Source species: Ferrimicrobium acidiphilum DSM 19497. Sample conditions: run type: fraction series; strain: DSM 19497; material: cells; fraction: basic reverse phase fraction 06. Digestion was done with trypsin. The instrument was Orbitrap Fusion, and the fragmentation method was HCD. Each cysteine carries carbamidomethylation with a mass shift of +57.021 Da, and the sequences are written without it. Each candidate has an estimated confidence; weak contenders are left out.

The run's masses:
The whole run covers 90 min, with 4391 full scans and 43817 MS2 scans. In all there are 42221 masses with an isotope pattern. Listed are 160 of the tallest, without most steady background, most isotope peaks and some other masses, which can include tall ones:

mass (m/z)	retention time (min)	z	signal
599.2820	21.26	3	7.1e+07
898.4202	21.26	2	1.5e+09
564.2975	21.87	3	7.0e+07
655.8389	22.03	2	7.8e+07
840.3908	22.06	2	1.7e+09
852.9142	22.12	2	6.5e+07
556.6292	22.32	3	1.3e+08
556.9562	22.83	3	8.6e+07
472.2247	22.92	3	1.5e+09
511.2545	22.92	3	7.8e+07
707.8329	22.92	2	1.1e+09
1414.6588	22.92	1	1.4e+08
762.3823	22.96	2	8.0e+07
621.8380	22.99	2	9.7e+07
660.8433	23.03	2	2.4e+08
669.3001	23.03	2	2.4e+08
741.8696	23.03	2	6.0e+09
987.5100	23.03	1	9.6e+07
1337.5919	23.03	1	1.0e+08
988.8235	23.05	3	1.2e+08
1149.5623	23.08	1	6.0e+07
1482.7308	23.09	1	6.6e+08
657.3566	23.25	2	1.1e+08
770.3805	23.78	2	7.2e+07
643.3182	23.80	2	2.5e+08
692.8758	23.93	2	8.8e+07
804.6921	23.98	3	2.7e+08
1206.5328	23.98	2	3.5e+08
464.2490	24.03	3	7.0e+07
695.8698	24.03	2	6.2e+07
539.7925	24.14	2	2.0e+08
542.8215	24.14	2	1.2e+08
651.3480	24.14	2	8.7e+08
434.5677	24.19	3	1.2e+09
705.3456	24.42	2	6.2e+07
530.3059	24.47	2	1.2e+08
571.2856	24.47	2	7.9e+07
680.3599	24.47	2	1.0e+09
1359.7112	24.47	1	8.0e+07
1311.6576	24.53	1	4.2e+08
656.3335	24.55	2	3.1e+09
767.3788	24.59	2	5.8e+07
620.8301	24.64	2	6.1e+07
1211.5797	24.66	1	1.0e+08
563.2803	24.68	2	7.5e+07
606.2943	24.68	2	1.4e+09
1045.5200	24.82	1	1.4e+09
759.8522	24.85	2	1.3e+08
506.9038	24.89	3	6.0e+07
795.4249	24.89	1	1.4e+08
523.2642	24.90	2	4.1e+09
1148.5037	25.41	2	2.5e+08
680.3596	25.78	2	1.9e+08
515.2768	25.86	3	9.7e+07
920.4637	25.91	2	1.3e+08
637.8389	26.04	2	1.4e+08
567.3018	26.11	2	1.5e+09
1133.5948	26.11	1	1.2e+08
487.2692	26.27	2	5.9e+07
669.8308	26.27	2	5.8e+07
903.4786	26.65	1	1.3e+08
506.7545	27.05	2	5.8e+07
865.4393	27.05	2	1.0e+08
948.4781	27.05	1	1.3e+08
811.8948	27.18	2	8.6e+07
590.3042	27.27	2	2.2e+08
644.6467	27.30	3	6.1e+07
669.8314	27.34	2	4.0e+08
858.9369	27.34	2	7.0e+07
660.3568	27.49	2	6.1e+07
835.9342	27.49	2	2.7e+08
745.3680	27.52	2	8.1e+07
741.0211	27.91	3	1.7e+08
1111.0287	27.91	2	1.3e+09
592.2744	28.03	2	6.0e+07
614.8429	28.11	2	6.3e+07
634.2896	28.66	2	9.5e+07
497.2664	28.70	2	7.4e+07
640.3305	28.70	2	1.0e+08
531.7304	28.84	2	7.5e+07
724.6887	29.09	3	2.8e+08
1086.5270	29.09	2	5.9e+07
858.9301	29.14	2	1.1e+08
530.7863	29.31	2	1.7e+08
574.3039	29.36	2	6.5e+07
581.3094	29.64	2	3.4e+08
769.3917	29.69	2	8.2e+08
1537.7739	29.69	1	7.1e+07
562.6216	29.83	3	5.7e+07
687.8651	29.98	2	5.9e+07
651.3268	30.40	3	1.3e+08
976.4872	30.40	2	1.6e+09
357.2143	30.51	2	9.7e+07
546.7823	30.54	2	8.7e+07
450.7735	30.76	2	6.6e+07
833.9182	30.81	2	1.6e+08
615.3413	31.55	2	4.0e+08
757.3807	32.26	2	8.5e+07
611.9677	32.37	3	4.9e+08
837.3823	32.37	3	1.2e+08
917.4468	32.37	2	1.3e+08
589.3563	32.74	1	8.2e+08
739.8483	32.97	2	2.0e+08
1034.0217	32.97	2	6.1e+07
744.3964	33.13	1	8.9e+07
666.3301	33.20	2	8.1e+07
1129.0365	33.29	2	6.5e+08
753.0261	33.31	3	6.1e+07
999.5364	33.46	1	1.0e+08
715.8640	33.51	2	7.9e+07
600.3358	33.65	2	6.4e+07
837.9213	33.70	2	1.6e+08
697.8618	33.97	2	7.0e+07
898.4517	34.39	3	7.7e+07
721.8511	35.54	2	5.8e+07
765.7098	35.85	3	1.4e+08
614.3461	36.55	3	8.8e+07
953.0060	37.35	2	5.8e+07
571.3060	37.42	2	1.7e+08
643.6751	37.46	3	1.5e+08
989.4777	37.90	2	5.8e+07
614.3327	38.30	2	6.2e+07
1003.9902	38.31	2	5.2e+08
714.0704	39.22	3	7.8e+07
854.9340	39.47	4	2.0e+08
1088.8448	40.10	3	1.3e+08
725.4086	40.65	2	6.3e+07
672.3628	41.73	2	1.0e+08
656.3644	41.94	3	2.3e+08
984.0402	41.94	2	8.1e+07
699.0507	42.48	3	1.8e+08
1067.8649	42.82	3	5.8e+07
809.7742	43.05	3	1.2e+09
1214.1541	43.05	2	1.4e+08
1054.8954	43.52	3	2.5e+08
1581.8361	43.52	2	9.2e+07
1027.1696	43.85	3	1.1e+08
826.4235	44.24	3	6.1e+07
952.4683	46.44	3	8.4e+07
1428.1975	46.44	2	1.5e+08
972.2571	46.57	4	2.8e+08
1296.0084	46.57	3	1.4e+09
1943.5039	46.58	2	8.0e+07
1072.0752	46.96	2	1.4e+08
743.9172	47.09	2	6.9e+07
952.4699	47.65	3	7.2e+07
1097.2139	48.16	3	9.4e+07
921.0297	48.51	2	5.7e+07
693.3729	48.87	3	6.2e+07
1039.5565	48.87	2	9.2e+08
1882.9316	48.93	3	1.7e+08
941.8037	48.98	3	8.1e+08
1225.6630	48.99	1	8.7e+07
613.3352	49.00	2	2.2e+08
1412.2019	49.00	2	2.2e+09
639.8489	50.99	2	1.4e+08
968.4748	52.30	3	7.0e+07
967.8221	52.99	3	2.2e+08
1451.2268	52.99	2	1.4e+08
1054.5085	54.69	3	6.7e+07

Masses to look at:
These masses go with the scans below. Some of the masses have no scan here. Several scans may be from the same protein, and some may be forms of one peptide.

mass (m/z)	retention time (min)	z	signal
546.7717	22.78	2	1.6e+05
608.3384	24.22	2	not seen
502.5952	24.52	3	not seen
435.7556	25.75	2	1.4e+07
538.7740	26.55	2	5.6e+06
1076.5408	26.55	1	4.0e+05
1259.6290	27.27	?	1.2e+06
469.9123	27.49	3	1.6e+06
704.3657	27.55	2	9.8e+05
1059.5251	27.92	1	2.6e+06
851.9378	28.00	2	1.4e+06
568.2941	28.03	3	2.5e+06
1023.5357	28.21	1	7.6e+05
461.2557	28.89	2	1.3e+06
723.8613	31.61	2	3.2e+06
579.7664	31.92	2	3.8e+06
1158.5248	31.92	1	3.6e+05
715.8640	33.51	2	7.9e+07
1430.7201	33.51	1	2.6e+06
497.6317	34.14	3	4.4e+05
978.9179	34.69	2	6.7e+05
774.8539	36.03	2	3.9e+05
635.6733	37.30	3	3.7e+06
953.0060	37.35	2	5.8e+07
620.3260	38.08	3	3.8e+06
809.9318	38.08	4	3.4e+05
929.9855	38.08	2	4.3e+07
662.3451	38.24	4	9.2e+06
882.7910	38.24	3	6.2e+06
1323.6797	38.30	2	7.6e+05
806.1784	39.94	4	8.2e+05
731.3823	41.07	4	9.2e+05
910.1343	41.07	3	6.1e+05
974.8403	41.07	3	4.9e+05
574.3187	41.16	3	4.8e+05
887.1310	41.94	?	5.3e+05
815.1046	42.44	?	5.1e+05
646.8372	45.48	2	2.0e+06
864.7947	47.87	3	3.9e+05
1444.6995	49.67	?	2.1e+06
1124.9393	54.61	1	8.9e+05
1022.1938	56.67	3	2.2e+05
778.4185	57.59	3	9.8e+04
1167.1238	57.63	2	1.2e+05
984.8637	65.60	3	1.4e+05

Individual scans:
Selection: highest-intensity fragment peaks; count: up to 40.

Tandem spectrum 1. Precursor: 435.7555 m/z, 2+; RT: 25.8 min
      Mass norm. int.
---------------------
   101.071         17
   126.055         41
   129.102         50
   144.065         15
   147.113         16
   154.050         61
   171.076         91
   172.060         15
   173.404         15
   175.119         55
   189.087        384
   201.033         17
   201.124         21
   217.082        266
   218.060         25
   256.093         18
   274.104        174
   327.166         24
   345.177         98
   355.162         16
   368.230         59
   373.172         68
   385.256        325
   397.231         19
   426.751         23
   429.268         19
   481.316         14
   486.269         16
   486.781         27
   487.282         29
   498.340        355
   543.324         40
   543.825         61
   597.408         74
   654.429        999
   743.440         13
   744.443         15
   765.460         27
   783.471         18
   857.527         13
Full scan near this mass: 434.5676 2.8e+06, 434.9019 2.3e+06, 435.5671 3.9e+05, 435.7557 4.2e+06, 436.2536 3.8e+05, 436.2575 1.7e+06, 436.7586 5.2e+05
Peak assignments: y1 (175.119) | y3 (385.256) | y4 (498.340) | y5 (597.408) | y6 (654.429) | y7 (783.471) | b2 (217.082) | b3 (274.104) | b4 (373.172) | y3-NH3 (368.230) | y4-NH3 (481.316) | y7-H2O (765.460) | b3-H2O (256.093) | b4-H2O (355.162) | a2 (189.087) | a4 (345.177) | prec-H2O^2 (426.751)
Putative IDs:
* SEGVIPLR	very strong, 99%
Protein: 30S ribosomal protein S1 (rpsA, A0A0D8FSJ1)

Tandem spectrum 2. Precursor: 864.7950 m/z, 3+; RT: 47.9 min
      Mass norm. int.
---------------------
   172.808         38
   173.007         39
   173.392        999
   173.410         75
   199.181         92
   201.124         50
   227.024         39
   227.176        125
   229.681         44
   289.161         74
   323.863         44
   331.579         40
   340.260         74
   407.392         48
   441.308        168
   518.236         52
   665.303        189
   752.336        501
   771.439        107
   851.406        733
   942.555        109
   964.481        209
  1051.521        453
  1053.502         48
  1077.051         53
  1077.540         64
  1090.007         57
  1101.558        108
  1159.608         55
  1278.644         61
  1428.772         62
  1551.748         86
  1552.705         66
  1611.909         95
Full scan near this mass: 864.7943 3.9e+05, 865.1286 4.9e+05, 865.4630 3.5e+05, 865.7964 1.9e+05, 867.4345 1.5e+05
Peak assignments: y2 (289.161) | y4 (518.236) | y5 (665.303) | y6 (752.336) | y7 (851.406) | y8 (964.481) | y9 (1051.521) | y11 (1278.644) | y14 (1551.748) | b2 (227.176) | b3 (340.260) | b4 (441.308) | b9 (942.555) | b14 (1428.772) | a2 (199.181) | int. LS (201.124)
Putative IDs:
* LILTPVSAFVGSENLSIVSFNDNR	very strong, 99%
Protein: phospholipase D (cls, A0A0D8FXW0)

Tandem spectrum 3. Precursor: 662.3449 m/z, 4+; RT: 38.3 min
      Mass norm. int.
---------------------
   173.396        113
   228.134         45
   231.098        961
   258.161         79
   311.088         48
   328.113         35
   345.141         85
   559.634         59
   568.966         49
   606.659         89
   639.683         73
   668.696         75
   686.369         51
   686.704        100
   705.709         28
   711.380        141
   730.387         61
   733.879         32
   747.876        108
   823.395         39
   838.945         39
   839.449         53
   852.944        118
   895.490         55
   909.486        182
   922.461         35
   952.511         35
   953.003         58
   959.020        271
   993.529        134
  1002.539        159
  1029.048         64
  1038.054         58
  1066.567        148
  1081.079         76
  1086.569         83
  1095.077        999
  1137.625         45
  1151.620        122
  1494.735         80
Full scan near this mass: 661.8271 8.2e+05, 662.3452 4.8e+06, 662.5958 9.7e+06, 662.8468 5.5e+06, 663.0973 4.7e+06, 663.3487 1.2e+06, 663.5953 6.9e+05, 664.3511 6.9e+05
Peak assignments: y2 (231.098) | y3 (345.141) | b6 (823.395) | b7 (922.461) | b12 (1494.735) | b12^2 (747.876) | b14^2 (852.944) | b14^3 (568.966) | b15^2 (909.486) | b15^3 (606.659) | b16^2 (959.020) | b16^3 (639.683) | b17^2 (1002.539) | b17^3 (668.696) | b18^2 (1038.054) | b19^2 (1066.567) | b19^3 (711.380) | b20^2 (1095.077) | b21^2 (1151.620) | y3-NH3 (328.113) | b17-H2O^2 (993.529) | b18-H2O^2 (1029.048) | b20-NH3^2 (1086.569) | a2 (258.161) | int. IN (228.134)
Putative IDs:
* WVDWHVVHQLGHPILVSAGGINPD	very strong, 99%
Protein: Putative lipoprotein YerB (yerB, A0A0D8FX20)

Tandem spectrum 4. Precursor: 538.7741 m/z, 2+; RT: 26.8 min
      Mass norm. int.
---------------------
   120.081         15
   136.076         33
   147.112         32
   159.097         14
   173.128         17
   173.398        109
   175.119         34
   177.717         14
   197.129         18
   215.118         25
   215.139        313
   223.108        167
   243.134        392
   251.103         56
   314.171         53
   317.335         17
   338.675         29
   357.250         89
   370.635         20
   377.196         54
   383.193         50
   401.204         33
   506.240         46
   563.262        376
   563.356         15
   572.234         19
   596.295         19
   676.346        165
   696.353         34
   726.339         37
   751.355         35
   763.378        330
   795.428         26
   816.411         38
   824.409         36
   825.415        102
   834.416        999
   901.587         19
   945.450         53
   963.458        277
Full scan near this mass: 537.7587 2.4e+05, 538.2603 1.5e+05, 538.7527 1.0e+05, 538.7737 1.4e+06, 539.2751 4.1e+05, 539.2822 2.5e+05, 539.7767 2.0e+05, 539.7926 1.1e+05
Peak assignments: y1 (175.119) | y3 (377.196) | y4 (506.240) | y5 (563.262) | y6 (676.346) | y6^2 (338.675) | y7 (763.378) | y8 (834.416) | y9 (963.458) | b2 (243.134) | b3 (314.171) | b4 (401.204) | y8-H2O (816.411) | y9-H2O (945.450) | b4-H2O (383.193) | a2 (215.139)
Putative IDs:
* IEASLGEMAR	very strong, 99%
Protein: Uncharacterized protein (FEAC_07730, A0A0D8FWN4)

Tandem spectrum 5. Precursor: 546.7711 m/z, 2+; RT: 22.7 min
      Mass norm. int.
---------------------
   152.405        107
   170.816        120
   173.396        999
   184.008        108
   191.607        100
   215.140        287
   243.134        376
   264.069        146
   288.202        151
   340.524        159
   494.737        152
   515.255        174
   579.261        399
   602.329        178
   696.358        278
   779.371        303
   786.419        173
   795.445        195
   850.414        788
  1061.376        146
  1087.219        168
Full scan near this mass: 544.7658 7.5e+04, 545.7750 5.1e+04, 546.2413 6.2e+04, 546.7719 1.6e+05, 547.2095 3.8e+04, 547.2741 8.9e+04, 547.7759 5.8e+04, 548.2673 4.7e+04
Compared with scan 4, the neutral mass is about 15.99 Da heavier. Shared peaks include that scan's b2. Shifted by that mass: that scan's y5 to 579.261, y7 to 779.371, y8 to 850.414.
Peak assignments: y5 (579.261) | y7 (779.371) | y8 (850.414) | b2 (243.134) | y5-CH4SO (515.255) | a2 (215.140)
Putative IDs:
* IEASLGEM(ox)AR	strong, 90%
Protein: Uncharacterized protein (FEAC_07730, A0A0D8FWN4)

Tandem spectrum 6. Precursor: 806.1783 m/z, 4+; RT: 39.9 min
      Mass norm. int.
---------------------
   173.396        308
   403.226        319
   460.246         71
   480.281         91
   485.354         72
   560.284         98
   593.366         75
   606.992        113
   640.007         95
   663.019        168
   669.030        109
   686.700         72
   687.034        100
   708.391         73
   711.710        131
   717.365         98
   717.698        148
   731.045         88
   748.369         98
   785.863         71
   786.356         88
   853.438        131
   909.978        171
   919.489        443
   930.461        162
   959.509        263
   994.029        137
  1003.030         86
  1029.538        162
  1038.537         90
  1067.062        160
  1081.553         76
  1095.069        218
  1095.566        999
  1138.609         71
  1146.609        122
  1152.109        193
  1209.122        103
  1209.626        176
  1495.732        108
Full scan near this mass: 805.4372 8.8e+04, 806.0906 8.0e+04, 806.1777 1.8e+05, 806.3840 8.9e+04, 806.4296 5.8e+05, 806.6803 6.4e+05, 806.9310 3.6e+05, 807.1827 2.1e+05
Peak assignments: y4 (480.281) | y5 (593.366) | y6 (708.391) | y7^2 (403.226) | y8 (919.489) | y8^2 (460.246) | y11 (1146.609) | b12 (1495.732) | b12^2 (748.369) | b14^2 (853.438) | b15^2 (909.978) | b15^3 (606.992) | b16^2 (959.509) | b16^3 (640.007) | b17^2 (1003.030) | b17^3 (669.030) | b18^2 (1038.537) | b19^2 (1067.062) | b19^3 (711.710) | b20^2 (1095.566) | b21^2 (1152.109) | b22^2 (1209.122) | b17-H2O^2 (994.029) | b18-H2O^2 (1029.538) | b22^2 isotope (1209.626)
Putative IDs:
* WVDWHVVHQ(deam)LGHPILVSAGGINPDIYAVK	moderate, 75%
Protein: Putative lipoprotein YerB (yerB, A0A0D8FX20), if the peptide is right

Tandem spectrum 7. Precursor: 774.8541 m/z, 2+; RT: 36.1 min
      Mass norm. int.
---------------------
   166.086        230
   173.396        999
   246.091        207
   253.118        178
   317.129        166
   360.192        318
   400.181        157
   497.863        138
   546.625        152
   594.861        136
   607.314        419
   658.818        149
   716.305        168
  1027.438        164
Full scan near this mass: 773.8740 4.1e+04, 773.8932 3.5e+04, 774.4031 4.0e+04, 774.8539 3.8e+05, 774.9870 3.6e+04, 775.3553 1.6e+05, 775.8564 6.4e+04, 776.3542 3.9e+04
Peak assignments: y1 (166.086) | y2 (253.118) | y6 (607.314) | b2 (246.091) | b3 (317.129) | b7 (716.305) | int. PSNT (400.181)
Putative IDs:
* NMAPSNTPEPSIGSF	strong, 90%
Protein: Single-stranded DNA-binding protein (ssb, A0A0D8FW67)

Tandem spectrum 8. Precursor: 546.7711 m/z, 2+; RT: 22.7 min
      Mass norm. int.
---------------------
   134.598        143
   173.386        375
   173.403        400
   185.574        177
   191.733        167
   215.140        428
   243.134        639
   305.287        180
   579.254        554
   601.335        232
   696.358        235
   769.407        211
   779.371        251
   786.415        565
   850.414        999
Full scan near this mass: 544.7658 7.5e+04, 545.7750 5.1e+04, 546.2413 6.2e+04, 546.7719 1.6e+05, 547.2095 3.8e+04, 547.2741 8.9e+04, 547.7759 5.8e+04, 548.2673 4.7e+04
The same precursor as scan 5 and at about the same time. Recurring here: that scan's b2, y5, y7 and y8.
Peak assignments: y5 (579.254) | y7 (779.371) | y8 (850.414) | b2 (243.134) | y8-CH4SO (786.415) | a2 (215.140)
Putative IDs:
* IEASLGEM(ox)AR	strong, 90%
Protein: Uncharacterized protein (FEAC_07730, A0A0D8FWN4)

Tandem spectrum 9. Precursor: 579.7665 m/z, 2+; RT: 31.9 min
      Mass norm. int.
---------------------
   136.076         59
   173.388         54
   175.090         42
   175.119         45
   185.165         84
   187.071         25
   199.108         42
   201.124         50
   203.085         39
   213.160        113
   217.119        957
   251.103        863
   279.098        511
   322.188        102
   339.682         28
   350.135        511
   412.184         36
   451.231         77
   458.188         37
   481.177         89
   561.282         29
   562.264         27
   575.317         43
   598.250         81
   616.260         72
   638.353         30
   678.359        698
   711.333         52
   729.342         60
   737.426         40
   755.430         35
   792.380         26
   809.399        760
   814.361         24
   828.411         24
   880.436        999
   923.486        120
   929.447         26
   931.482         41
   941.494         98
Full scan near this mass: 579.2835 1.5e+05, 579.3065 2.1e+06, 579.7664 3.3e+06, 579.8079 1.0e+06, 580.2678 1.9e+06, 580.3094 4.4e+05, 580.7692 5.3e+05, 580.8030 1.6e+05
Peak assignments: y1 (175.119) | y2 (322.188) | y3 (451.231) | y5 (678.359) | y5^2 (339.682) | y6 (809.399) | y7 (880.436) | b2 (279.098) | b3 (350.135) | b4 (481.177) | y4-H2O (561.282) | y4-NH3 (562.264) | a2 (251.103) | int. AM-CO (175.090) | int. AM (203.085) | immonium Y (136.076)
Putative IDs:
* DYAMVQEFR	very strong, 99%
Protein: Uncharacterized protein (FEAC_07730, A0A0D8FWN4)

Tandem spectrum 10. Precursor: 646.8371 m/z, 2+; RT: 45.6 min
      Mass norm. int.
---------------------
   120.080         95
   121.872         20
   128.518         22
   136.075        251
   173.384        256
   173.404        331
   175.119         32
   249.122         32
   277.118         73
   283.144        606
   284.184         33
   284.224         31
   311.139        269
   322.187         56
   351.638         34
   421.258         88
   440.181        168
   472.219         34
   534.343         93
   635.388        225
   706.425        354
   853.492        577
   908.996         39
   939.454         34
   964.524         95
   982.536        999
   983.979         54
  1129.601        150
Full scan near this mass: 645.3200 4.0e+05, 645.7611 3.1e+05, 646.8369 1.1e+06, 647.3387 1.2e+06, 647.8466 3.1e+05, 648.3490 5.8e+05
Peak assignments: y1 (175.119) | y2 (322.187) | y3 (421.258) | y4 (534.343) | y5 (635.388) | y6 (706.425) | y7 (853.492) | y8 (982.536) | y9 (1129.601) | b2 (311.139) | b3 (440.181) | y8-H2O (964.524) | a2 (283.144) | int. FE-CO (249.122) | int. FE (277.118) | immonium F (120.080) | immonium Y (136.075)
Putative IDs:
* YFEFATLVFR	very strong, 99%
Protein: 8-oxoguanine deaminase (FEAC_12620, A0A0D8FUH7)

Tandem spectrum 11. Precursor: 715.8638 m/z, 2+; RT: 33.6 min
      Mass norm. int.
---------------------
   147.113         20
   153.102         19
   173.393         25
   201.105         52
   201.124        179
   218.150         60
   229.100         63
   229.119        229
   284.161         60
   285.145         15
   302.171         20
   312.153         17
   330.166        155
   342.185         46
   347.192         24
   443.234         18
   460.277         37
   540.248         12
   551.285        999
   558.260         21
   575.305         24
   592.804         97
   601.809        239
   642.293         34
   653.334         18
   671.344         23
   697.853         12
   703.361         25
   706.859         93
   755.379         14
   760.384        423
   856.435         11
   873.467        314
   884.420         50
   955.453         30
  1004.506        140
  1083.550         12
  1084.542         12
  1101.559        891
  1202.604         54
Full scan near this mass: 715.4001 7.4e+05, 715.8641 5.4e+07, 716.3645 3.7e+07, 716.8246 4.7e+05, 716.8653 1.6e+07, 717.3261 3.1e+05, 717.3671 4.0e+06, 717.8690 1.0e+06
Peak assignments: y1 (147.113) | y2 (218.150) | y3 (347.192) | y4 (460.277) | y5 (575.305) | y6 (703.361) | y7 (760.384) | y8 (873.467) | y9 (1004.506) | y10 (1101.559) | y10^2 (551.285) | y11 (1202.604) | y11^2 (601.809) | b2 (229.119) | b3 (330.166) | b5 (558.260) | b6 (671.344) | b10 (1084.542) | y10-H2O (1083.550) | y11-H2O^2 (592.804) | b3-H2O (312.153) | b5-H2O (540.248) | b6-H2O (653.334) | a2 (201.124) | a3 (302.171) | prec-H2O^2 (706.859) | int. PM-CO (201.105) | int. PM (229.100) | int. PMI (342.185) | int. LTPM (443.234) | int. PMIGQD (642.293)
Putative IDs:
* DLTPMIGQDIEAK	very strong, 99%
Protein: 30S ribosomal protein S1 (rpsA, A0A0D8FSJ1)

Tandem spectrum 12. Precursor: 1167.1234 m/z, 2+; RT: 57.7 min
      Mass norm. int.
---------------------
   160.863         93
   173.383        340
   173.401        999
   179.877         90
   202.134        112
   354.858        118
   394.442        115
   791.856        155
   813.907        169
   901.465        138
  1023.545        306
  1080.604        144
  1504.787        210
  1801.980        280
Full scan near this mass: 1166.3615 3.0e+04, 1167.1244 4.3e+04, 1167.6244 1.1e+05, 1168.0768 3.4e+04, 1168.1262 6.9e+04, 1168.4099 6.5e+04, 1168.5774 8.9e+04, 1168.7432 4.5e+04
Peak assignments: y13 (1504.787) | y16 (1801.980) | y18^2 (1023.545)
Putative IDs:
* SSLPFPSLELETLANLFVEAR	weak, 60%
Protein: Protein-glutamine gamma-glutamyltransferase-like C-terminal domain-containing protein (FEAC_03260, A0A0D8FY98), if the peptide is right

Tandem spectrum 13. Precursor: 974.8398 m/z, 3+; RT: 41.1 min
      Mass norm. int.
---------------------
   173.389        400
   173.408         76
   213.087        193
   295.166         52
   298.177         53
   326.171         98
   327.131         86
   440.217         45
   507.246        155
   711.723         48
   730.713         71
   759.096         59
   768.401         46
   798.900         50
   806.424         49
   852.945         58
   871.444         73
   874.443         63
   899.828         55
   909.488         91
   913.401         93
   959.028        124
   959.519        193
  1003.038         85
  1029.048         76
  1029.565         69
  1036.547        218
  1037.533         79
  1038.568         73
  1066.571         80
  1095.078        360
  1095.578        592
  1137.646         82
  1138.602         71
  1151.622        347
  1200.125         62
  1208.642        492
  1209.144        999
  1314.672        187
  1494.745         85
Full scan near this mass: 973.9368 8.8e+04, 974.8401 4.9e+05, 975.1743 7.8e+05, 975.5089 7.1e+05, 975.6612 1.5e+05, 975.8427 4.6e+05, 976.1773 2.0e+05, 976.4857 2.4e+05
Against scan 3, the neutral mass is about 276.15 Da heavier. Shared peaks include that scan's b12, b14^2, b15^2, b16^2, b19^2, b20^2 and b21^2. Shifted by that mass: that scan's y2 to 507.246 (y4 here).
Peak assignments: y2 (295.166) | y4 (507.246) | b12 (1494.745) | b14^2 (852.945) | b15^2 (909.488) | b16^2 (959.028) | b19^2 (1066.571) | b20^2 (1095.078) | b21^2 (1151.622) | b22^2 (1208.642) | b24^2 (1314.672) | b18-H2O^2 (1029.048) | b22-NH3^2 (1200.125) | int. PDI (326.171) | int. NPD (327.131) | int. INPD (440.217) | b20^2 isotope (1095.578) | b22^2 isotope (1209.144)
Putative IDs:
* WVDWHVVHQLGHPILVSAGGINPDIY	strong, 90%
Protein: Putative lipoprotein YerB (yerB, A0A0D8FX20)

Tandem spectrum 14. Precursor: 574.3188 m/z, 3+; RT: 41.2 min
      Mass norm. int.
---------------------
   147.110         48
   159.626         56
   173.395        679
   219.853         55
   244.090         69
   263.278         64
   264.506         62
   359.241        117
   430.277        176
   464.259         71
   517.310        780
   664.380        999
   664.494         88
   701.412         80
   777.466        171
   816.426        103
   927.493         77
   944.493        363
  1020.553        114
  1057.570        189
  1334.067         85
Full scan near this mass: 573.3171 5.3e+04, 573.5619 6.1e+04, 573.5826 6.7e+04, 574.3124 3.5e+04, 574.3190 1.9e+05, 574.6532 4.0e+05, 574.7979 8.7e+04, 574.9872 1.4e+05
Peak assignments: y3 (359.241) | y4 (430.277) | y5 (517.310) | y6 (664.380) | y7 (777.466) | y9 (1020.553) | b6 (701.412) | b7 (816.426) | b8 (944.493) | b9 (1057.570)
Putative IDs:
* TKVQMIDQLFSAIAR	very strong, 99%
Protein: Uncharacterized protein (FEAC_07730, A0A0D8FWN4)

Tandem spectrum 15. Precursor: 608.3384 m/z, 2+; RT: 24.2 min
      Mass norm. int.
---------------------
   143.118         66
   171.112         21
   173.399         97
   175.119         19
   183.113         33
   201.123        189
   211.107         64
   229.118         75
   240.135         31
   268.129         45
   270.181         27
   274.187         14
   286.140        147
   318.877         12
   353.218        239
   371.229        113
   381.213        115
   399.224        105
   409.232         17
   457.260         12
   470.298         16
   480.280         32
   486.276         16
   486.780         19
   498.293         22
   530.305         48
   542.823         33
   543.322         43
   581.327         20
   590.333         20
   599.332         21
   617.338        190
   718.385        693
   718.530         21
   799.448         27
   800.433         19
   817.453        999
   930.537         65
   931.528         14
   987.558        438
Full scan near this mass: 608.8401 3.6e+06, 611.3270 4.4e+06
Peak assignments: y1 (175.119) | y2 (274.187) | y5 (530.305) | y6 (617.338) | y7 (718.385) | y8 (817.453) | y8^2 (409.232) | y9 (930.537) | y10 (987.558) | b2 (229.118) | b3 (286.140) | b4 (399.224) | b5 (498.293) | y8-H2O (799.448) | y8-NH3 (800.433) | y9-NH3^2 (457.260) | b2-H2O (211.107) | b3-H2O (268.129) | b4-H2O (381.213) | b5-H2O (480.280) | b6-H2O (581.327) | a2 (201.123) | a4 (371.229) | a5 (470.298) | int. GI-CO (143.118) | int. GI (171.112) | int. VGI (270.181)
Putative IDs:
* EVGIVTSNAAVR	very strong, 99%
Protein: phospholipase D (cls, A0A0D8FXW0)

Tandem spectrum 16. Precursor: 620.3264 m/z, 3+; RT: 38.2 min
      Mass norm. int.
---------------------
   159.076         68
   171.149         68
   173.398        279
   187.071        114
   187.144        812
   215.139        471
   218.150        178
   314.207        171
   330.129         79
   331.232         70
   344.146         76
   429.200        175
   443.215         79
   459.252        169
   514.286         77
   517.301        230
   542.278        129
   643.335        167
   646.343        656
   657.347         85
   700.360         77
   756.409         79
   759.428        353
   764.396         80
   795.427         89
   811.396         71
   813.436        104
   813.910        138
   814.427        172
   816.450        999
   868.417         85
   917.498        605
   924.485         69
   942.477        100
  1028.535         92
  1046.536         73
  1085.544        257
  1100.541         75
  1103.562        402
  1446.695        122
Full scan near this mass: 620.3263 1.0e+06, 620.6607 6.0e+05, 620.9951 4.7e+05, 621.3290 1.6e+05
Peak assignments: y2 (218.150) | y3 (331.232) | y5 (517.301) | y6 (646.343) | y7 (759.428) | y8 (816.450) | y9 (917.498) | y9^2 (459.252) | y10 (1046.536) | y11 (1103.562) | y14 (1446.695) | b2 (215.139) | b3 (314.207) | b6 (643.335) | b7 (756.409) | b8 (813.436) | b9 (942.477) | b11 (1100.541) | y10-H2O (1028.535) | y11-H2O (1085.544) | y16-H2O^2 (813.910) | b8-H2O (795.427) | b9-H2O (924.485) | a2 (187.144) | int. TG (159.076) | int. GE (187.071) | int. VDD (330.129) | int. DDL (344.146) | int. VVDD (429.200) | int. VDDL (443.215)
Putative IDs:
* TIVVDDLGETGLEDAIAK	very strong, 99%
Protein: 30S ribosomal protein S1 (rpsA, A0A0D8FSJ1)

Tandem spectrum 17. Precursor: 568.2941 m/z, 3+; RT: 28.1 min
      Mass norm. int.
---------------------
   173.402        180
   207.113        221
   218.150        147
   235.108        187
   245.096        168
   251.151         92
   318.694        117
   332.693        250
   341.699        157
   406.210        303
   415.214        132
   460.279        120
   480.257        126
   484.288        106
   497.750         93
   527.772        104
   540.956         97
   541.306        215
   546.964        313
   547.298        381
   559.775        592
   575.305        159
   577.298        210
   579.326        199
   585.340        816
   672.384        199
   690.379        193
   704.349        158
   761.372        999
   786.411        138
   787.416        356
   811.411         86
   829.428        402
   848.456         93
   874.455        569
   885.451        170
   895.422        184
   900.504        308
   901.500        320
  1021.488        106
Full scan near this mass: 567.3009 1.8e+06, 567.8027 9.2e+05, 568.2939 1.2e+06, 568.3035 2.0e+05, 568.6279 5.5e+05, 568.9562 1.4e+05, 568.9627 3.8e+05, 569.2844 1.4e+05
Against scan 11, the neutral mass is about 272.15 Da heavier. Recurring here: that scan's y2, y4 and y5.
Peak assignments: y2 (218.150) | y4 (460.279) | y5 (575.305) | y6 (704.349) | y7 (761.372) | y8 (874.455) | y9 (1021.488) | y10^2 (559.775) | b4 (484.288) | b5 (585.340) | b6^2 (341.699) | b7 (829.428) | b7^2 (415.214) | b6-H2O^2 (332.693) | b7-H2O (811.411) | b7-H2O^2 (406.210) | prec-CH4SO^3 (546.964) | int. PM(ox) (245.096) | prec-CH4SO^3 isotope (547.298)
Putative IDs:
* VRDLTPM(ox)IGQ(deam)DIEAK	very strong, 98%
Protein: 30S ribosomal protein S1 (rpsA, A0A0D8FSJ1)

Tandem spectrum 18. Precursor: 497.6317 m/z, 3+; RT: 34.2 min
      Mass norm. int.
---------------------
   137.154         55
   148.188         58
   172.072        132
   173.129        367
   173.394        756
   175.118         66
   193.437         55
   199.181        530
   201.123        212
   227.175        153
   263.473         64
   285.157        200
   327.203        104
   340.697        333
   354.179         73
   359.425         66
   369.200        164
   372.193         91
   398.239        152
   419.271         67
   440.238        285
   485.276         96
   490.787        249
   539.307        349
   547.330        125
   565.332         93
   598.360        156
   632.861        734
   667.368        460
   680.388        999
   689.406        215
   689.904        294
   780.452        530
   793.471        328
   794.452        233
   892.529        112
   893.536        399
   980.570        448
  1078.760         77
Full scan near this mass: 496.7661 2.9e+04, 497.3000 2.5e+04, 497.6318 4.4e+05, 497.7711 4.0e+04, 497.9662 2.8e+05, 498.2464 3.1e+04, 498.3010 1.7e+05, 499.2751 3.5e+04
Peak assignments: y1 (175.118) | y3 (369.200) | y4 (440.238) | y5 (539.307) | y6 (667.368) | y7 (780.452) | y8 (893.536) | y9 (980.570) | y9^2 (490.787) | y10^2 (547.330) | y12^2 (632.861) | y13^2 (689.406) | b2 (227.175) | b4 (398.239) | b6 (598.360) | a2 (199.181) | int. GN (172.072) | int. LS-CO (173.129) | int. LS (201.123) | int. LGN (285.157) | y13^2 isotope (689.904)
Putative IDs:
* LLGNLSLIQVAHGR	very strong, 99%
Protein: Precorrin-6Y C(5,15)-methyltransferase [decarboxylating] (cobL, A0A0D8FXS5)

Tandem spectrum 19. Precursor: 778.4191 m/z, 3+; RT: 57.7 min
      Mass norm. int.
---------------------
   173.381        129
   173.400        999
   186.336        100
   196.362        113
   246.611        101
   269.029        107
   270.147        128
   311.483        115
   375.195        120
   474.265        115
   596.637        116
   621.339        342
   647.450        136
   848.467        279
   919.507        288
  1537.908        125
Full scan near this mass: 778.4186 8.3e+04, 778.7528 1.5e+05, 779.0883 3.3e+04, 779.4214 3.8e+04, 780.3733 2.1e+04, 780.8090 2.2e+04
Peak assignments: y3 (375.195) | y4 (474.265) | y5 (621.339) | y7 (848.467) | y8 (919.507) | b3-H2O (270.147)
Putative IDs:
* SSLPFPSLELETLANLFVEAR	strong, 90%
Protein: Protein-glutamine gamma-glutamyltransferase-like C-terminal domain-containing protein (FEAC_03260, A0A0D8FY98)

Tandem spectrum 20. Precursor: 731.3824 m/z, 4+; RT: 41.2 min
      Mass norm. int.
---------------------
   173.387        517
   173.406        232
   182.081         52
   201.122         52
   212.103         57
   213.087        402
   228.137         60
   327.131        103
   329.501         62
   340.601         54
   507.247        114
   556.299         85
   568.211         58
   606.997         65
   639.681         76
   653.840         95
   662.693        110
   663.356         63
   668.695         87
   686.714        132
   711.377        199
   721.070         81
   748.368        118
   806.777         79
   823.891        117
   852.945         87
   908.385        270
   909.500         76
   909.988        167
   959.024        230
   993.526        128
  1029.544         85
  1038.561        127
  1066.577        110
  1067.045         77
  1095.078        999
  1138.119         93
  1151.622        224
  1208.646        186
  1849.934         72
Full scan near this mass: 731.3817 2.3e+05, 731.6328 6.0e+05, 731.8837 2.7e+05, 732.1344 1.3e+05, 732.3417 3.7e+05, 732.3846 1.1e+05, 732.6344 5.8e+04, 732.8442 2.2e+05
Same neutral mass as scan 13, in a different charge state and at about the same time. The peaks in common include that scan's b14^2, b16^2, b19^2, b20^2, b21^2, b22^2 and y4.
Peak assignments: y1 (182.081) | y4 (507.247) | b14^2 (852.945) | b16^2 (959.024) | b16^3 (639.681) | b17^3 (668.695) | b19^2 (1066.577) | b19^3 (711.377) | b20^2 (1095.078) | b21^2 (1151.622) | b22^2 (1208.646) | b17-H2O^2 (993.526) | b18-NH3^2 (1029.544) | int. NP (212.103) | int. PD (213.087) | int. IN (228.137) | int. NPD (327.131)
Putative IDs:
* WVDWHVVHQLGHPILVSAGGINPDIY	strong, 90%
Protein: Putative lipoprotein YerB (yerB, A0A0D8FX20)

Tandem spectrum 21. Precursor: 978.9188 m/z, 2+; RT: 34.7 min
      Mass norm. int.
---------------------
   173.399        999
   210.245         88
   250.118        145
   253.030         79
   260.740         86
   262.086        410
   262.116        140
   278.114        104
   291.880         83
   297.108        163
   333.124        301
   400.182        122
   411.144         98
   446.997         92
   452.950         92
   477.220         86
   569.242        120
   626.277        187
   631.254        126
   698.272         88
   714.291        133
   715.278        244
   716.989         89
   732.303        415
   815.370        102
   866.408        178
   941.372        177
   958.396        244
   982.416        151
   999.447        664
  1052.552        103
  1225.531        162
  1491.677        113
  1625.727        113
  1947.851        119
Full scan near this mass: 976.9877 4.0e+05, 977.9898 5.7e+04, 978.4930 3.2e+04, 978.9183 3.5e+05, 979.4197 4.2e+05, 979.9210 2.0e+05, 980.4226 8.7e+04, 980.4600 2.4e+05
Peak assignments: y2 (297.108) | y3 (411.144) | y7 (815.370) | y9 (999.447) | y11 (1225.531) | b2 (262.086) | b3 (333.124) | b6 (631.254) | b7 (732.303) | b9 (958.396) | y9-NH3 (982.416) | b7-H2O (714.291) | b7-NH3 (715.278) | b9-NH3 (941.372) | int. NY-CO (250.118) | int. NY (278.114) | int. PSNT (400.182) | int. PSNTPE (626.277)
Putative IDs:
* NM(ox)APSNTPEPSIGSFNYD	strong, 90%
Protein: Single-stranded DNA-binding protein (ssb, A0A0D8FW67)

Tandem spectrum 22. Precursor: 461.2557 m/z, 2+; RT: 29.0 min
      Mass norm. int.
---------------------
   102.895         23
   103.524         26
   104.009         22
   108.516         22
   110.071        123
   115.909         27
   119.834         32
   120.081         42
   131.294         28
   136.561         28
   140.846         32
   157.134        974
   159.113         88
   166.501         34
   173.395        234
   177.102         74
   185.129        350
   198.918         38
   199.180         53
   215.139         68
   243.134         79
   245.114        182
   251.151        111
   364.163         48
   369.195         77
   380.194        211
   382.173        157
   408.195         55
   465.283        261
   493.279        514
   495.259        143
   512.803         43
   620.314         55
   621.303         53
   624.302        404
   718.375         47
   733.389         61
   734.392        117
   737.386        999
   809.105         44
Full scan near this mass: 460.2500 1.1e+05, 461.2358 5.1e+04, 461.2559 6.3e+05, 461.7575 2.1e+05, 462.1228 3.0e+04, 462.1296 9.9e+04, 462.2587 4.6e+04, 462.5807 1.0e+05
Peak assignments: y2 (245.114) | y3 (382.173) | y4 (495.259) | y5 (624.302) | y6 (737.386) | y6^2 (369.195) | b2 (185.129) | y3-H2O (364.163) | a2 (157.134) | int. IE-CO (215.139) | int. IE (243.134) | int. LH (251.151) | int. ELH (380.194) | int. IELH (493.279) | immonium H (110.071)
Putative IDs:
* AIIELHPE	very strong, 99%
Protein: Small ribosomal subunit protein uS9 (rpsI, A0A0D8FYR6)

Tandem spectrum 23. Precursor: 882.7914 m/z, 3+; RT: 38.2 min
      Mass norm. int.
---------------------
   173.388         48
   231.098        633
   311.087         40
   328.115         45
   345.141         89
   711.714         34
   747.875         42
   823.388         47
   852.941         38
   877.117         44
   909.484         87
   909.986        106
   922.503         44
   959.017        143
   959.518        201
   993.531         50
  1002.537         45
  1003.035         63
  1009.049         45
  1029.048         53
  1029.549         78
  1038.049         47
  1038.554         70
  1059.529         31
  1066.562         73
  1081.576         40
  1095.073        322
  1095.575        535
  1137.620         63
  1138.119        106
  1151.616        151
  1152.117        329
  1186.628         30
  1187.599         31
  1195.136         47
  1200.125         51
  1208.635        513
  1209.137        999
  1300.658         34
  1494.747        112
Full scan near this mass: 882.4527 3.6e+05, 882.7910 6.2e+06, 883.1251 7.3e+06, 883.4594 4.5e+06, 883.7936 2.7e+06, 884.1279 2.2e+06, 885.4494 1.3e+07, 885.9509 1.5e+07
Same neutral mass as scan 3, in a different charge state and at about the same time. Recurring here: scan 3's b16^2, b17^2, b18^2, b19^2, b20^2, b21^2, y2 and y3.
Peak assignments: y2 (231.098) | y3 (345.141) | b6 (823.388) | b10 (1300.658) | b12 (1494.747) | b12^2 (747.875) | b14^2 (852.941) | b15^2 (909.484) | b16^2 (959.017) | b17^2 (1002.537) | b18^2 (1038.049) | b19^2 (1066.562) | b20^2 (1095.073) | b21^2 (1151.616) | b22^2 (1208.635) | y3-NH3 (328.115) | y11-NH3 (1038.554) | b17-H2O^2 (993.531) | b18-H2O^2 (1029.048) | b22-NH3^2 (1200.125) | prec-NH3^3 (877.117) | b15^2 isotope (909.986) | b16^2 isotope (959.518) | b17^2 isotope (1003.035) | b18-H2O^2 isotope (1029.549) | b20^2 isotope (1095.575) | b21^2 isotope (1152.117) | b22^2 isotope (1209.137)
Putative IDs:
* WVDWHVVHQLGHPILVSAGGINPD	very strong, 99%
Protein: Putative lipoprotein YerB (yerB, A0A0D8FX20)

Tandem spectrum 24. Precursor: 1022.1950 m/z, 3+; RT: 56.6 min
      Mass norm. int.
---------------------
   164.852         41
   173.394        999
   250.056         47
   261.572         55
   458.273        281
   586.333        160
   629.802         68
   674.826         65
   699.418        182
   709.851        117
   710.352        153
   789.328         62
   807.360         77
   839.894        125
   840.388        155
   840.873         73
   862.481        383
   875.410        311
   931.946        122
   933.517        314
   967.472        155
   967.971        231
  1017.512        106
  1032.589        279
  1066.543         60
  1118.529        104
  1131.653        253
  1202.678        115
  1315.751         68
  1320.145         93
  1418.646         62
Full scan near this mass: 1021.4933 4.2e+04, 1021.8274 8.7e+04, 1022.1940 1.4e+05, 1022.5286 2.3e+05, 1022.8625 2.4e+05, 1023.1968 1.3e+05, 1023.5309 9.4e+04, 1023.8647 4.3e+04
Peak assignments: y4 (458.273) | y5 (586.333) | y6 (699.418) | y7 (862.481) | y8 (933.517) | y9 (1032.589) | y10 (1131.653) | y11 (1202.678) | b7 (807.360) | b10 (1118.529)
Putative IDs:
* FLSEDQSPTLSAAAMEALAVVAYLQPVSR	strong, 90%
Protein: Segregation and condensation protein B (FEAC_22260, A0A0D8FUU5)

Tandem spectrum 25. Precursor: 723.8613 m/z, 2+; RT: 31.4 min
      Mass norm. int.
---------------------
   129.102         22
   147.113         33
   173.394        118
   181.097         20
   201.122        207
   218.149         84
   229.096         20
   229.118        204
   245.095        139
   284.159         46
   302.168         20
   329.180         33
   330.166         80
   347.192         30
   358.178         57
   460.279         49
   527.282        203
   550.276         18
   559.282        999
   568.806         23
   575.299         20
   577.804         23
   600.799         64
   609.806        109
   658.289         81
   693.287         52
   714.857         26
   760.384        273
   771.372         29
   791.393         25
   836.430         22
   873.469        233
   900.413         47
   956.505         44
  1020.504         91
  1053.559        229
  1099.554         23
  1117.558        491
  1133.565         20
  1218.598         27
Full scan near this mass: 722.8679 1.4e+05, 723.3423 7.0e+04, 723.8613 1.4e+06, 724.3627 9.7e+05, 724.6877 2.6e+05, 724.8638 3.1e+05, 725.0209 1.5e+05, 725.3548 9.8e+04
Against scan 11, this peptide measures about 16.00 Da heavier. Recurring here: scan 11's b3, y1, y2, y3, y4, y5, y7 and y8. Moved by the same mass, divided by the ion's charge: scan 11's y9 to 1020.504, y10 to 1117.558, y10^2 to 559.282, y11 to 1218.598, y11^2 to 609.806.
Peak assignments: y1 (147.113) | y2 (218.149) | y3 (347.192) | y4 (460.279) | y5 (575.299) | y7 (760.384) | y8 (873.469) | y9 (1020.504) | y10 (1117.558) | y10^2 (559.282) | y11 (1218.598) | y11^2 (609.806) | b2 (229.118) | b3 (330.166) | y1-H2O (129.102) | y3-H2O (329.180) | y9-CH4SO (956.505) | y10-CH4SO (1053.559) | y10-H2O (1099.554) | y10-CH4SO^2 (527.282) | y10-H2O^2 (550.276) | y11-CH4SO^2 (577.804) | y11-H2O^2 (600.799) | a2 (201.122) | a3 (302.168) | prec-H2O^2 (714.857) | int. PM(ox) (245.095) | int. PM(ox)I (358.178) | int. PM(ox)IGQD (658.289)
Putative IDs:
* DLTPM(ox)IGQDIEAK	very strong, 99%
Protein: 30S ribosomal protein S1 (rpsA, A0A0D8FSJ1)

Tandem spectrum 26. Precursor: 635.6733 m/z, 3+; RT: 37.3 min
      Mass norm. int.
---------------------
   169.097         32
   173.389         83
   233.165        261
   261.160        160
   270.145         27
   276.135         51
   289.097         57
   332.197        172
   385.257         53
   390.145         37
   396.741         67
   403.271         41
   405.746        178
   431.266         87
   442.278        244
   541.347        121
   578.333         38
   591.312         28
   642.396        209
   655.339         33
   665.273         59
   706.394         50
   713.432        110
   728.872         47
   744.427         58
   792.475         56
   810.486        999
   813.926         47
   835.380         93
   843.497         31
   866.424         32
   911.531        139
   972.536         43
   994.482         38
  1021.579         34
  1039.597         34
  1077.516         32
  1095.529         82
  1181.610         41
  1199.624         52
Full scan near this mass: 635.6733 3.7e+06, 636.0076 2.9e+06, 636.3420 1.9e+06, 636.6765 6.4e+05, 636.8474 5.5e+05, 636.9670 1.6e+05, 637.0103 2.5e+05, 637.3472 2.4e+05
Peak assignments: y3 (385.257) | y4 (442.278) | y5 (541.347) | y6 (642.396) | y7 (713.432) | y8 (810.486) | y8^2 (405.746) | y9 (911.531) | y10 (1039.597) | y11 (1199.624) | b2 (261.160) | b3 (332.197) | b4 (431.266) | b5 (578.333) | b6 (706.394) | b7 (866.424) | b8 (994.482) | b9 (1095.529) | y8-H2O (792.475) | y8-H2O^2 (396.741) | y10-H2O (1021.579) | y11-H2O (1181.610) | y11-H2O^2 (591.312) | y12-H2O^2 (655.339) | y13-H2O^2 (728.872) | y15-H2O^2 (813.926) | b9-H2O (1077.516) | a2 (233.165) | a4 (403.271) | int. PA (169.097) | int. TPA (270.145) | int. FQ (276.135) | int. QC (289.097) | int. CQT (390.145)
Putative IDs:
* FIAVFQCQTPATVGPIR	very strong, 99%
Protein: Putative lipoprotein YerB (yerB, A0A0D8FX20)

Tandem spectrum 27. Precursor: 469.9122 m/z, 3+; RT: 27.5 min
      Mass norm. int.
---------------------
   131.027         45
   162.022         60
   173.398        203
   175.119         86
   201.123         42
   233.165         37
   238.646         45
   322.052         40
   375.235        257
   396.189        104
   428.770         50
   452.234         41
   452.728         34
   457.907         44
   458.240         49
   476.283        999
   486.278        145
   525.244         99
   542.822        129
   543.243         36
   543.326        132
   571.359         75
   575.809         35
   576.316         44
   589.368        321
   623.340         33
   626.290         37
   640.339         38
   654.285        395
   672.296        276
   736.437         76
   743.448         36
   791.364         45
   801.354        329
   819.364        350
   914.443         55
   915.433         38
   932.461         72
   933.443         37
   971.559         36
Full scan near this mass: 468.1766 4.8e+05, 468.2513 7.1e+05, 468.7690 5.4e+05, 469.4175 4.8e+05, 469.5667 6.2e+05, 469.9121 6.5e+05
Peak assignments: y1 (175.119) | y3 (375.235) | y4 (476.283) | y4^2 (238.646) | y5 (589.368) | y6 (736.437) | y9^2 (575.809) | b5 (672.296) | b6 (819.364) | y5-H2O (571.359) | b4-H2O (525.244) | b5-H2O (654.285) | b6-H2O (801.354) | b7-H2O (914.443) | a6 (791.364) | int. SI (201.123) | y9^2 isotope (576.316)
Putative IDs:
* EQREEFLTSIR	very strong, 99%
Protein: 30S ribosomal protein S1 (rpsA, A0A0D8FSJ1)

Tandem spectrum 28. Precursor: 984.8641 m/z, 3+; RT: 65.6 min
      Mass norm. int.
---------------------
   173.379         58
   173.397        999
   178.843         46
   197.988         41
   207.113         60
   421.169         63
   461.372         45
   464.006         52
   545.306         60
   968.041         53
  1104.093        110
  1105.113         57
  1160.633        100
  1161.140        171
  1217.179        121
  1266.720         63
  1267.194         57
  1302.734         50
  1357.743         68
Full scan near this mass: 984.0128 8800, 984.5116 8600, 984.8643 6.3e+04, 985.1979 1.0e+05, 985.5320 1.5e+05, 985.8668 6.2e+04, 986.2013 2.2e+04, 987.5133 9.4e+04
Peak assignments: y5 (545.306) | y19^2 (1104.093) | y20^2 (1160.633) | y21^2 (1217.179) | y22^2 (1266.720) | b4 (421.169) | a2 (207.113) | y20^2 isotope (1161.140)
Putative IDs:
* SFDAVLICLVLEHVIELDEVLAEVAR	weak, 60%
Protein: Ubiquinone/menaquinone biosynthesis C-methyltransferase UbiE (ubiE2, A0A0D8FUA6), if the peptide is right

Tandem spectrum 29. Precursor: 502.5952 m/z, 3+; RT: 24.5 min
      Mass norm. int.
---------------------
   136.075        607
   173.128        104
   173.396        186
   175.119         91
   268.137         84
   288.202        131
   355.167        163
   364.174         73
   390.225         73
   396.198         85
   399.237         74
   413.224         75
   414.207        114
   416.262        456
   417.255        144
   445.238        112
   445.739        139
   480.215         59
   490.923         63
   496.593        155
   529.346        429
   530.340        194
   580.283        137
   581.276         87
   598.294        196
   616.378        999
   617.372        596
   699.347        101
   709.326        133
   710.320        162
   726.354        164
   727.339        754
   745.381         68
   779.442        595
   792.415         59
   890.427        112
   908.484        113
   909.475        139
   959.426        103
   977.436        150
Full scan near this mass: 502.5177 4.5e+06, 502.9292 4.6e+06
Peak assignments: y1 (175.119) | y2 (288.202) | y3 (416.262) | y4 (529.346) | y5 (616.378) | y6 (779.442) | y6^2 (390.225) | y7 (908.484) | b3 (414.207) | b5 (598.294) | b6 (727.339) | b6^2 (364.174) | b8 (977.436) | y3-NH3 (399.237) | y7-H2O^2 (445.739) | b2-H2O (268.137) | b3-H2O (396.198) | b5-H2O (580.283) | b5-NH3 (581.276) | b6-H2O (709.326) | b6-H2O^2 (355.167) | b8-H2O (959.426) | b8-H2O^2 (480.215) | a6 (699.347) | prec-H2O^3 (496.593) | immonium Y (136.075)
Putative IDs:
* Q(deam)RQPSEYSIQLR	moderate, 70%
* QRQ(deam)PSEYSIQLR	very weak, 25%
Protein: Small ribosomal subunit protein uS4 (rpsD, A0A0D8FYR5)

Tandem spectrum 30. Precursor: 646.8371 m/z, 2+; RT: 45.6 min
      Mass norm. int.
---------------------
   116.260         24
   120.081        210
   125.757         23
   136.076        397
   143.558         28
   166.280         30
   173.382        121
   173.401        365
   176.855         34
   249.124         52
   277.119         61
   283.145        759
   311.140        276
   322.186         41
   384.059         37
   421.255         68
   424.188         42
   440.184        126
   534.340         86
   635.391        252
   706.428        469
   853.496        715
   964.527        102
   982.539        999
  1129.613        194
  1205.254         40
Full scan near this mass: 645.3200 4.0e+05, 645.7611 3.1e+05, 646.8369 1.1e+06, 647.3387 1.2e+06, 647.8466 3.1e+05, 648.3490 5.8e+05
The same precursor as scan 10 and at about the same time. Recurring here: that scan's y2, y3, y4, y5, y6, y7, y8 and y9.
Peak assignments: y2 (322.186) | y3 (421.255) | y4 (534.340) | y5 (635.391) | y6 (706.428) | y7 (853.496) | y8 (982.539) | y9 (1129.613) | b2 (311.140) | b3 (440.184) | y8-H2O (964.527) | a2 (283.145) | int. FE-CO (249.124) | int. FE (277.119) | int. FEF (424.188) | immonium F (120.081) | immonium Y (136.076)
Putative IDs:
* YFEFATLVFR	very strong, 99%
Protein: 8-oxoguanine deaminase (FEAC_12620, A0A0D8FUH7)

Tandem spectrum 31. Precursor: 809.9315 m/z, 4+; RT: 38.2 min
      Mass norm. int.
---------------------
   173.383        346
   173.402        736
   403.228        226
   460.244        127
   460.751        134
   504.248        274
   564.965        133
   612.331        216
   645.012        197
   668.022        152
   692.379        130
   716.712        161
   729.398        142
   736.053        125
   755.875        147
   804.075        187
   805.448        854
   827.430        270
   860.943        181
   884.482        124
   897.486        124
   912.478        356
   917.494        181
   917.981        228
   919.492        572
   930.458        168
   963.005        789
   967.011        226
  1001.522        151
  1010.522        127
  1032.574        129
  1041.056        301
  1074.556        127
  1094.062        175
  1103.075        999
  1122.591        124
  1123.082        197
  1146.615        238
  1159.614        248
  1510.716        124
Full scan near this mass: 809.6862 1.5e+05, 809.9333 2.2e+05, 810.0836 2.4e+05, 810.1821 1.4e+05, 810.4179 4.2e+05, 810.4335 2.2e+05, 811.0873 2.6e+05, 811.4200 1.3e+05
Peak assignments: y7 (805.448) | y7^2 (403.228) | y8 (919.492) | y8^2 (460.244) | y9 (1032.574) | y11 (1146.615) | b12 (1510.716) | b12^2 (755.875) | b12^3 (504.248) | b14^2 (860.943) | b15^2 (917.494) | b16^2 (967.011) | b16^3 (645.012) | b17^2 (1010.522) | b19^2 (1074.556) | b19^3 (716.712) | b20^2 (1103.075) | b21^2 (1159.614) | b17-H2O^2 (1001.522) | b20-H2O^2 (1094.062)
Putative IDs:
* W(ox)VDWHVVHQLGHPILVSAGGINPDIYAVK	very weak, 20%
* WVDW(ox)HVVHQLGHPILVSAGGINPDIYAVK	very weak, 10%
Protein: Putative lipoprotein YerB (yerB, A0A0D8FX20), if the peptide is right

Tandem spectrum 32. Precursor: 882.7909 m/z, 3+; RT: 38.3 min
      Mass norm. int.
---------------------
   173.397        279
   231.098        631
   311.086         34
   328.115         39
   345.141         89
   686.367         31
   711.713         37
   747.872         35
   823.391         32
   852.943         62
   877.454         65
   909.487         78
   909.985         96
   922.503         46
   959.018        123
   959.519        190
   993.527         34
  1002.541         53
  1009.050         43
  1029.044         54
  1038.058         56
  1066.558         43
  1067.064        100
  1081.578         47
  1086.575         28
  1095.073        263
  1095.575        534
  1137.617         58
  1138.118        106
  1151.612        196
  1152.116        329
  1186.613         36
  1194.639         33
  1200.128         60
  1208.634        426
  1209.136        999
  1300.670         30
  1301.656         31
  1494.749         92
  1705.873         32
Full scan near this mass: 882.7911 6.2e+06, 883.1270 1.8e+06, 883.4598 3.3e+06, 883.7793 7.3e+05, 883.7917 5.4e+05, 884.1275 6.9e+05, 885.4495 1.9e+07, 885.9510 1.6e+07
Same neutral mass as scan 3, at another charge and at about the same time. The peaks in common include scan 3's b16^2, b17^2, b18^2, b19^2, b20^2, b21^2, y2 and y3.
Peak assignments: y2 (231.098) | y3 (345.141) | b6 (823.391) | b10 (1300.670) | b12 (1494.749) | b12^2 (747.872) | b14^2 (852.943) | b15^2 (909.487) | b16^2 (959.018) | b17^2 (1002.541) | b18^2 (1038.058) | b19^2 (1066.558) | b20^2 (1095.073) | b21^2 (1151.612) | b22^2 (1208.634) | y3-NH3 (328.115) | b17-H2O^2 (993.527) | b18-H2O^2 (1029.044) | b20-NH3^2 (1086.575) | b22-NH3^2 (1200.128) | b15^2 isotope (909.985) | b16^2 isotope (959.519) | b19^2 isotope (1067.064) | b20^2 isotope (1095.575) | b21^2 isotope (1152.116) | b22^2 isotope (1209.136)
Putative IDs:
* WVDWHVVHQLGHPILVSAGGINPD	very strong, 99%
Protein: Putative lipoprotein YerB (yerB, A0A0D8FX20)

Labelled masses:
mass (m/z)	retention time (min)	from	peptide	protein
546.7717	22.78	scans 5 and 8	IEASLGEM(ox)AR	Uncharacterized protein (A0A0D8FWN4)
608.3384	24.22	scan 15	EVGIVTSNAAVR	cls
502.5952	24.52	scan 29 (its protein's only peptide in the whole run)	Q(deam)RQPSEYSIQLR (site uncertain)	rpsD (rests on one peptide)
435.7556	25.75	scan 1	SEGVIPLR	rpsA
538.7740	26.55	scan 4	IEASLGEMAR	Uncharacterized protein (A0A0D8FWN4)
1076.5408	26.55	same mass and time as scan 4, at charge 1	IEASLGEMAR	Uncharacterized protein (A0A0D8FWN4)
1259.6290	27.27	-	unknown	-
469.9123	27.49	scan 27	EQREEFLTSIR	rpsA
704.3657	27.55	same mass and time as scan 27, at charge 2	EQREEFLTSIR	rpsA
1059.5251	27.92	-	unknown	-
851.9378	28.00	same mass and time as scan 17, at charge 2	VRDLTPM(ox)IGQ(deam)DIEAK	rpsA
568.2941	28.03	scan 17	VRDLTPM(ox)IGQ(deam)DIEAK	rpsA
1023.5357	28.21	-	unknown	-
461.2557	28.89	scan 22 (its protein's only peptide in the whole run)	AIIELHPE	rpsI (rests on one peptide)
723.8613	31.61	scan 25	DLTPM(ox)IGQDIEAK	rpsA
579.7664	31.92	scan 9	DYAMVQEFR	Uncharacterized protein (A0A0D8FWN4)
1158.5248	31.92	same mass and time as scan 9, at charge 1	DYAMVQEFR	Uncharacterized protein (A0A0D8FWN4)
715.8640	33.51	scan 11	DLTPMIGQDIEAK	rpsA
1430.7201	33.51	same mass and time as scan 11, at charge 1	DLTPMIGQDIEAK	rpsA
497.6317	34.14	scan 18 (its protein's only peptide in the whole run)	LLGNLSLIQVAHGR	cobL (rests on one peptide)
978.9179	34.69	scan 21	NM(ox)APSNTPEPSIGSFNYD	ssb
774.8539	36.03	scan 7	NMAPSNTPEPSIGSF	ssb
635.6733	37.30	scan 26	FIAVFQCQTPATVGPIR	yerB
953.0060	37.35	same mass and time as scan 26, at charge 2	FIAVFQCQTPATVGPIR	yerB
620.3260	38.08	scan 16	TIVVDDLGETGLEDAIAK	rpsA
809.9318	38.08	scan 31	W(ox)VDWHVVHQLGHPILVSAGGINPDIYAVK (only a guess)	yerB, if the peptide is right
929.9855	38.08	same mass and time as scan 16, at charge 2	TIVVDDLGETGLEDAIAK	rpsA
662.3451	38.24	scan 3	WVDWHVVHQLGHPILVSAGGINPD	yerB
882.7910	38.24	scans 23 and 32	WVDWHVVHQLGHPILVSAGGINPD	yerB
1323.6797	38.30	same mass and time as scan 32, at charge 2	WVDWHVVHQLGHPILVSAGGINPD	yerB
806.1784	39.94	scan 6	WVDWHVVHQ(deam)LGHPILVSAGGINPDIYAVK (uncertain)	yerB, if the peptide is right
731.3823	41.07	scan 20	WVDWHVVHQLGHPILVSAGGINPDIY	yerB
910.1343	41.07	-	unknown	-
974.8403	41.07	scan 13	WVDWHVVHQLGHPILVSAGGINPDIY	yerB
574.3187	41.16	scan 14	TKVQMIDQLFSAIAR	Uncharacterized protein (A0A0D8FWN4)
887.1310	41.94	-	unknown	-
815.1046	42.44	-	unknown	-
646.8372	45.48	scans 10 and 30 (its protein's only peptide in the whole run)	YFEFATLVFR	8-oxoguanine deaminase (A0A0D8FUH7) (rests on one peptide)
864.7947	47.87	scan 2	LILTPVSAFVGSENLSIVSFNDNR	cls
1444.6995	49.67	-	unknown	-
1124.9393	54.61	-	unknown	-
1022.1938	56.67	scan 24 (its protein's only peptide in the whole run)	FLSEDQSPTLSAAAMEALAVVAYLQPVSR	Segregation and condensation protein B (A0A0D8FUU5) (rests on one peptide)
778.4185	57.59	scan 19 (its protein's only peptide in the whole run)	SSLPFPSLELETLANLFVEAR	Protein-glutamine gamma-glutamyltransferase-like C-terminal domain-containing protein (A0A0D8FY98) (rests on one peptide)
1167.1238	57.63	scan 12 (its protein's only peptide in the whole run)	SSLPFPSLELETLANLFVEAR (uncertain)	Protein-glutamine gamma-glutamyltransferase-like C-terminal domain-containing protein (A0A0D8FY98), if the peptide is right (rests on one peptide)
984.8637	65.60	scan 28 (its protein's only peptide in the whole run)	SFDAVLICLVLEHVIELDEVLAEVAR (uncertain)	ubiE2, if the peptide is right (rests on one peptide)

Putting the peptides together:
- Scans 1, 11, 16, 17, 25 and 27: 5 peptides of 30S ribosomal protein S1 (rpsA, A0A0D8FSJ1). These scans cover residues 18-35, 66-73, 165-179 and 204-214 of its 414 residues.
- Scans 2 and 15: 2 peptides of phospholipase D (cls, A0A0D8FXW0). These scans cover residues 332-367 of its 480 residues.
- Scans 3, 13, 20, 23, 26 and 32: 3 peptides of Putative lipoprotein YerB (yerB, A0A0D8FX20). These scans cover residues 130-146 and 150-175 of its 376 residues. Scans 6 and 31 may belong here too.
- Scans 4, 5, 8, 9 and 14: 3 peptides of Uncharacterized protein (FEAC_07730, A0A0D8FWN4). These scans cover residues 40-49, 63-77 and 138-146 of its 331 residues.
- Scans 7 and 21: 2 peptides of Single-stranded DNA-binding protein (ssb, A0A0D8FW67). These scans cover residues 135-152 of its 156 residues.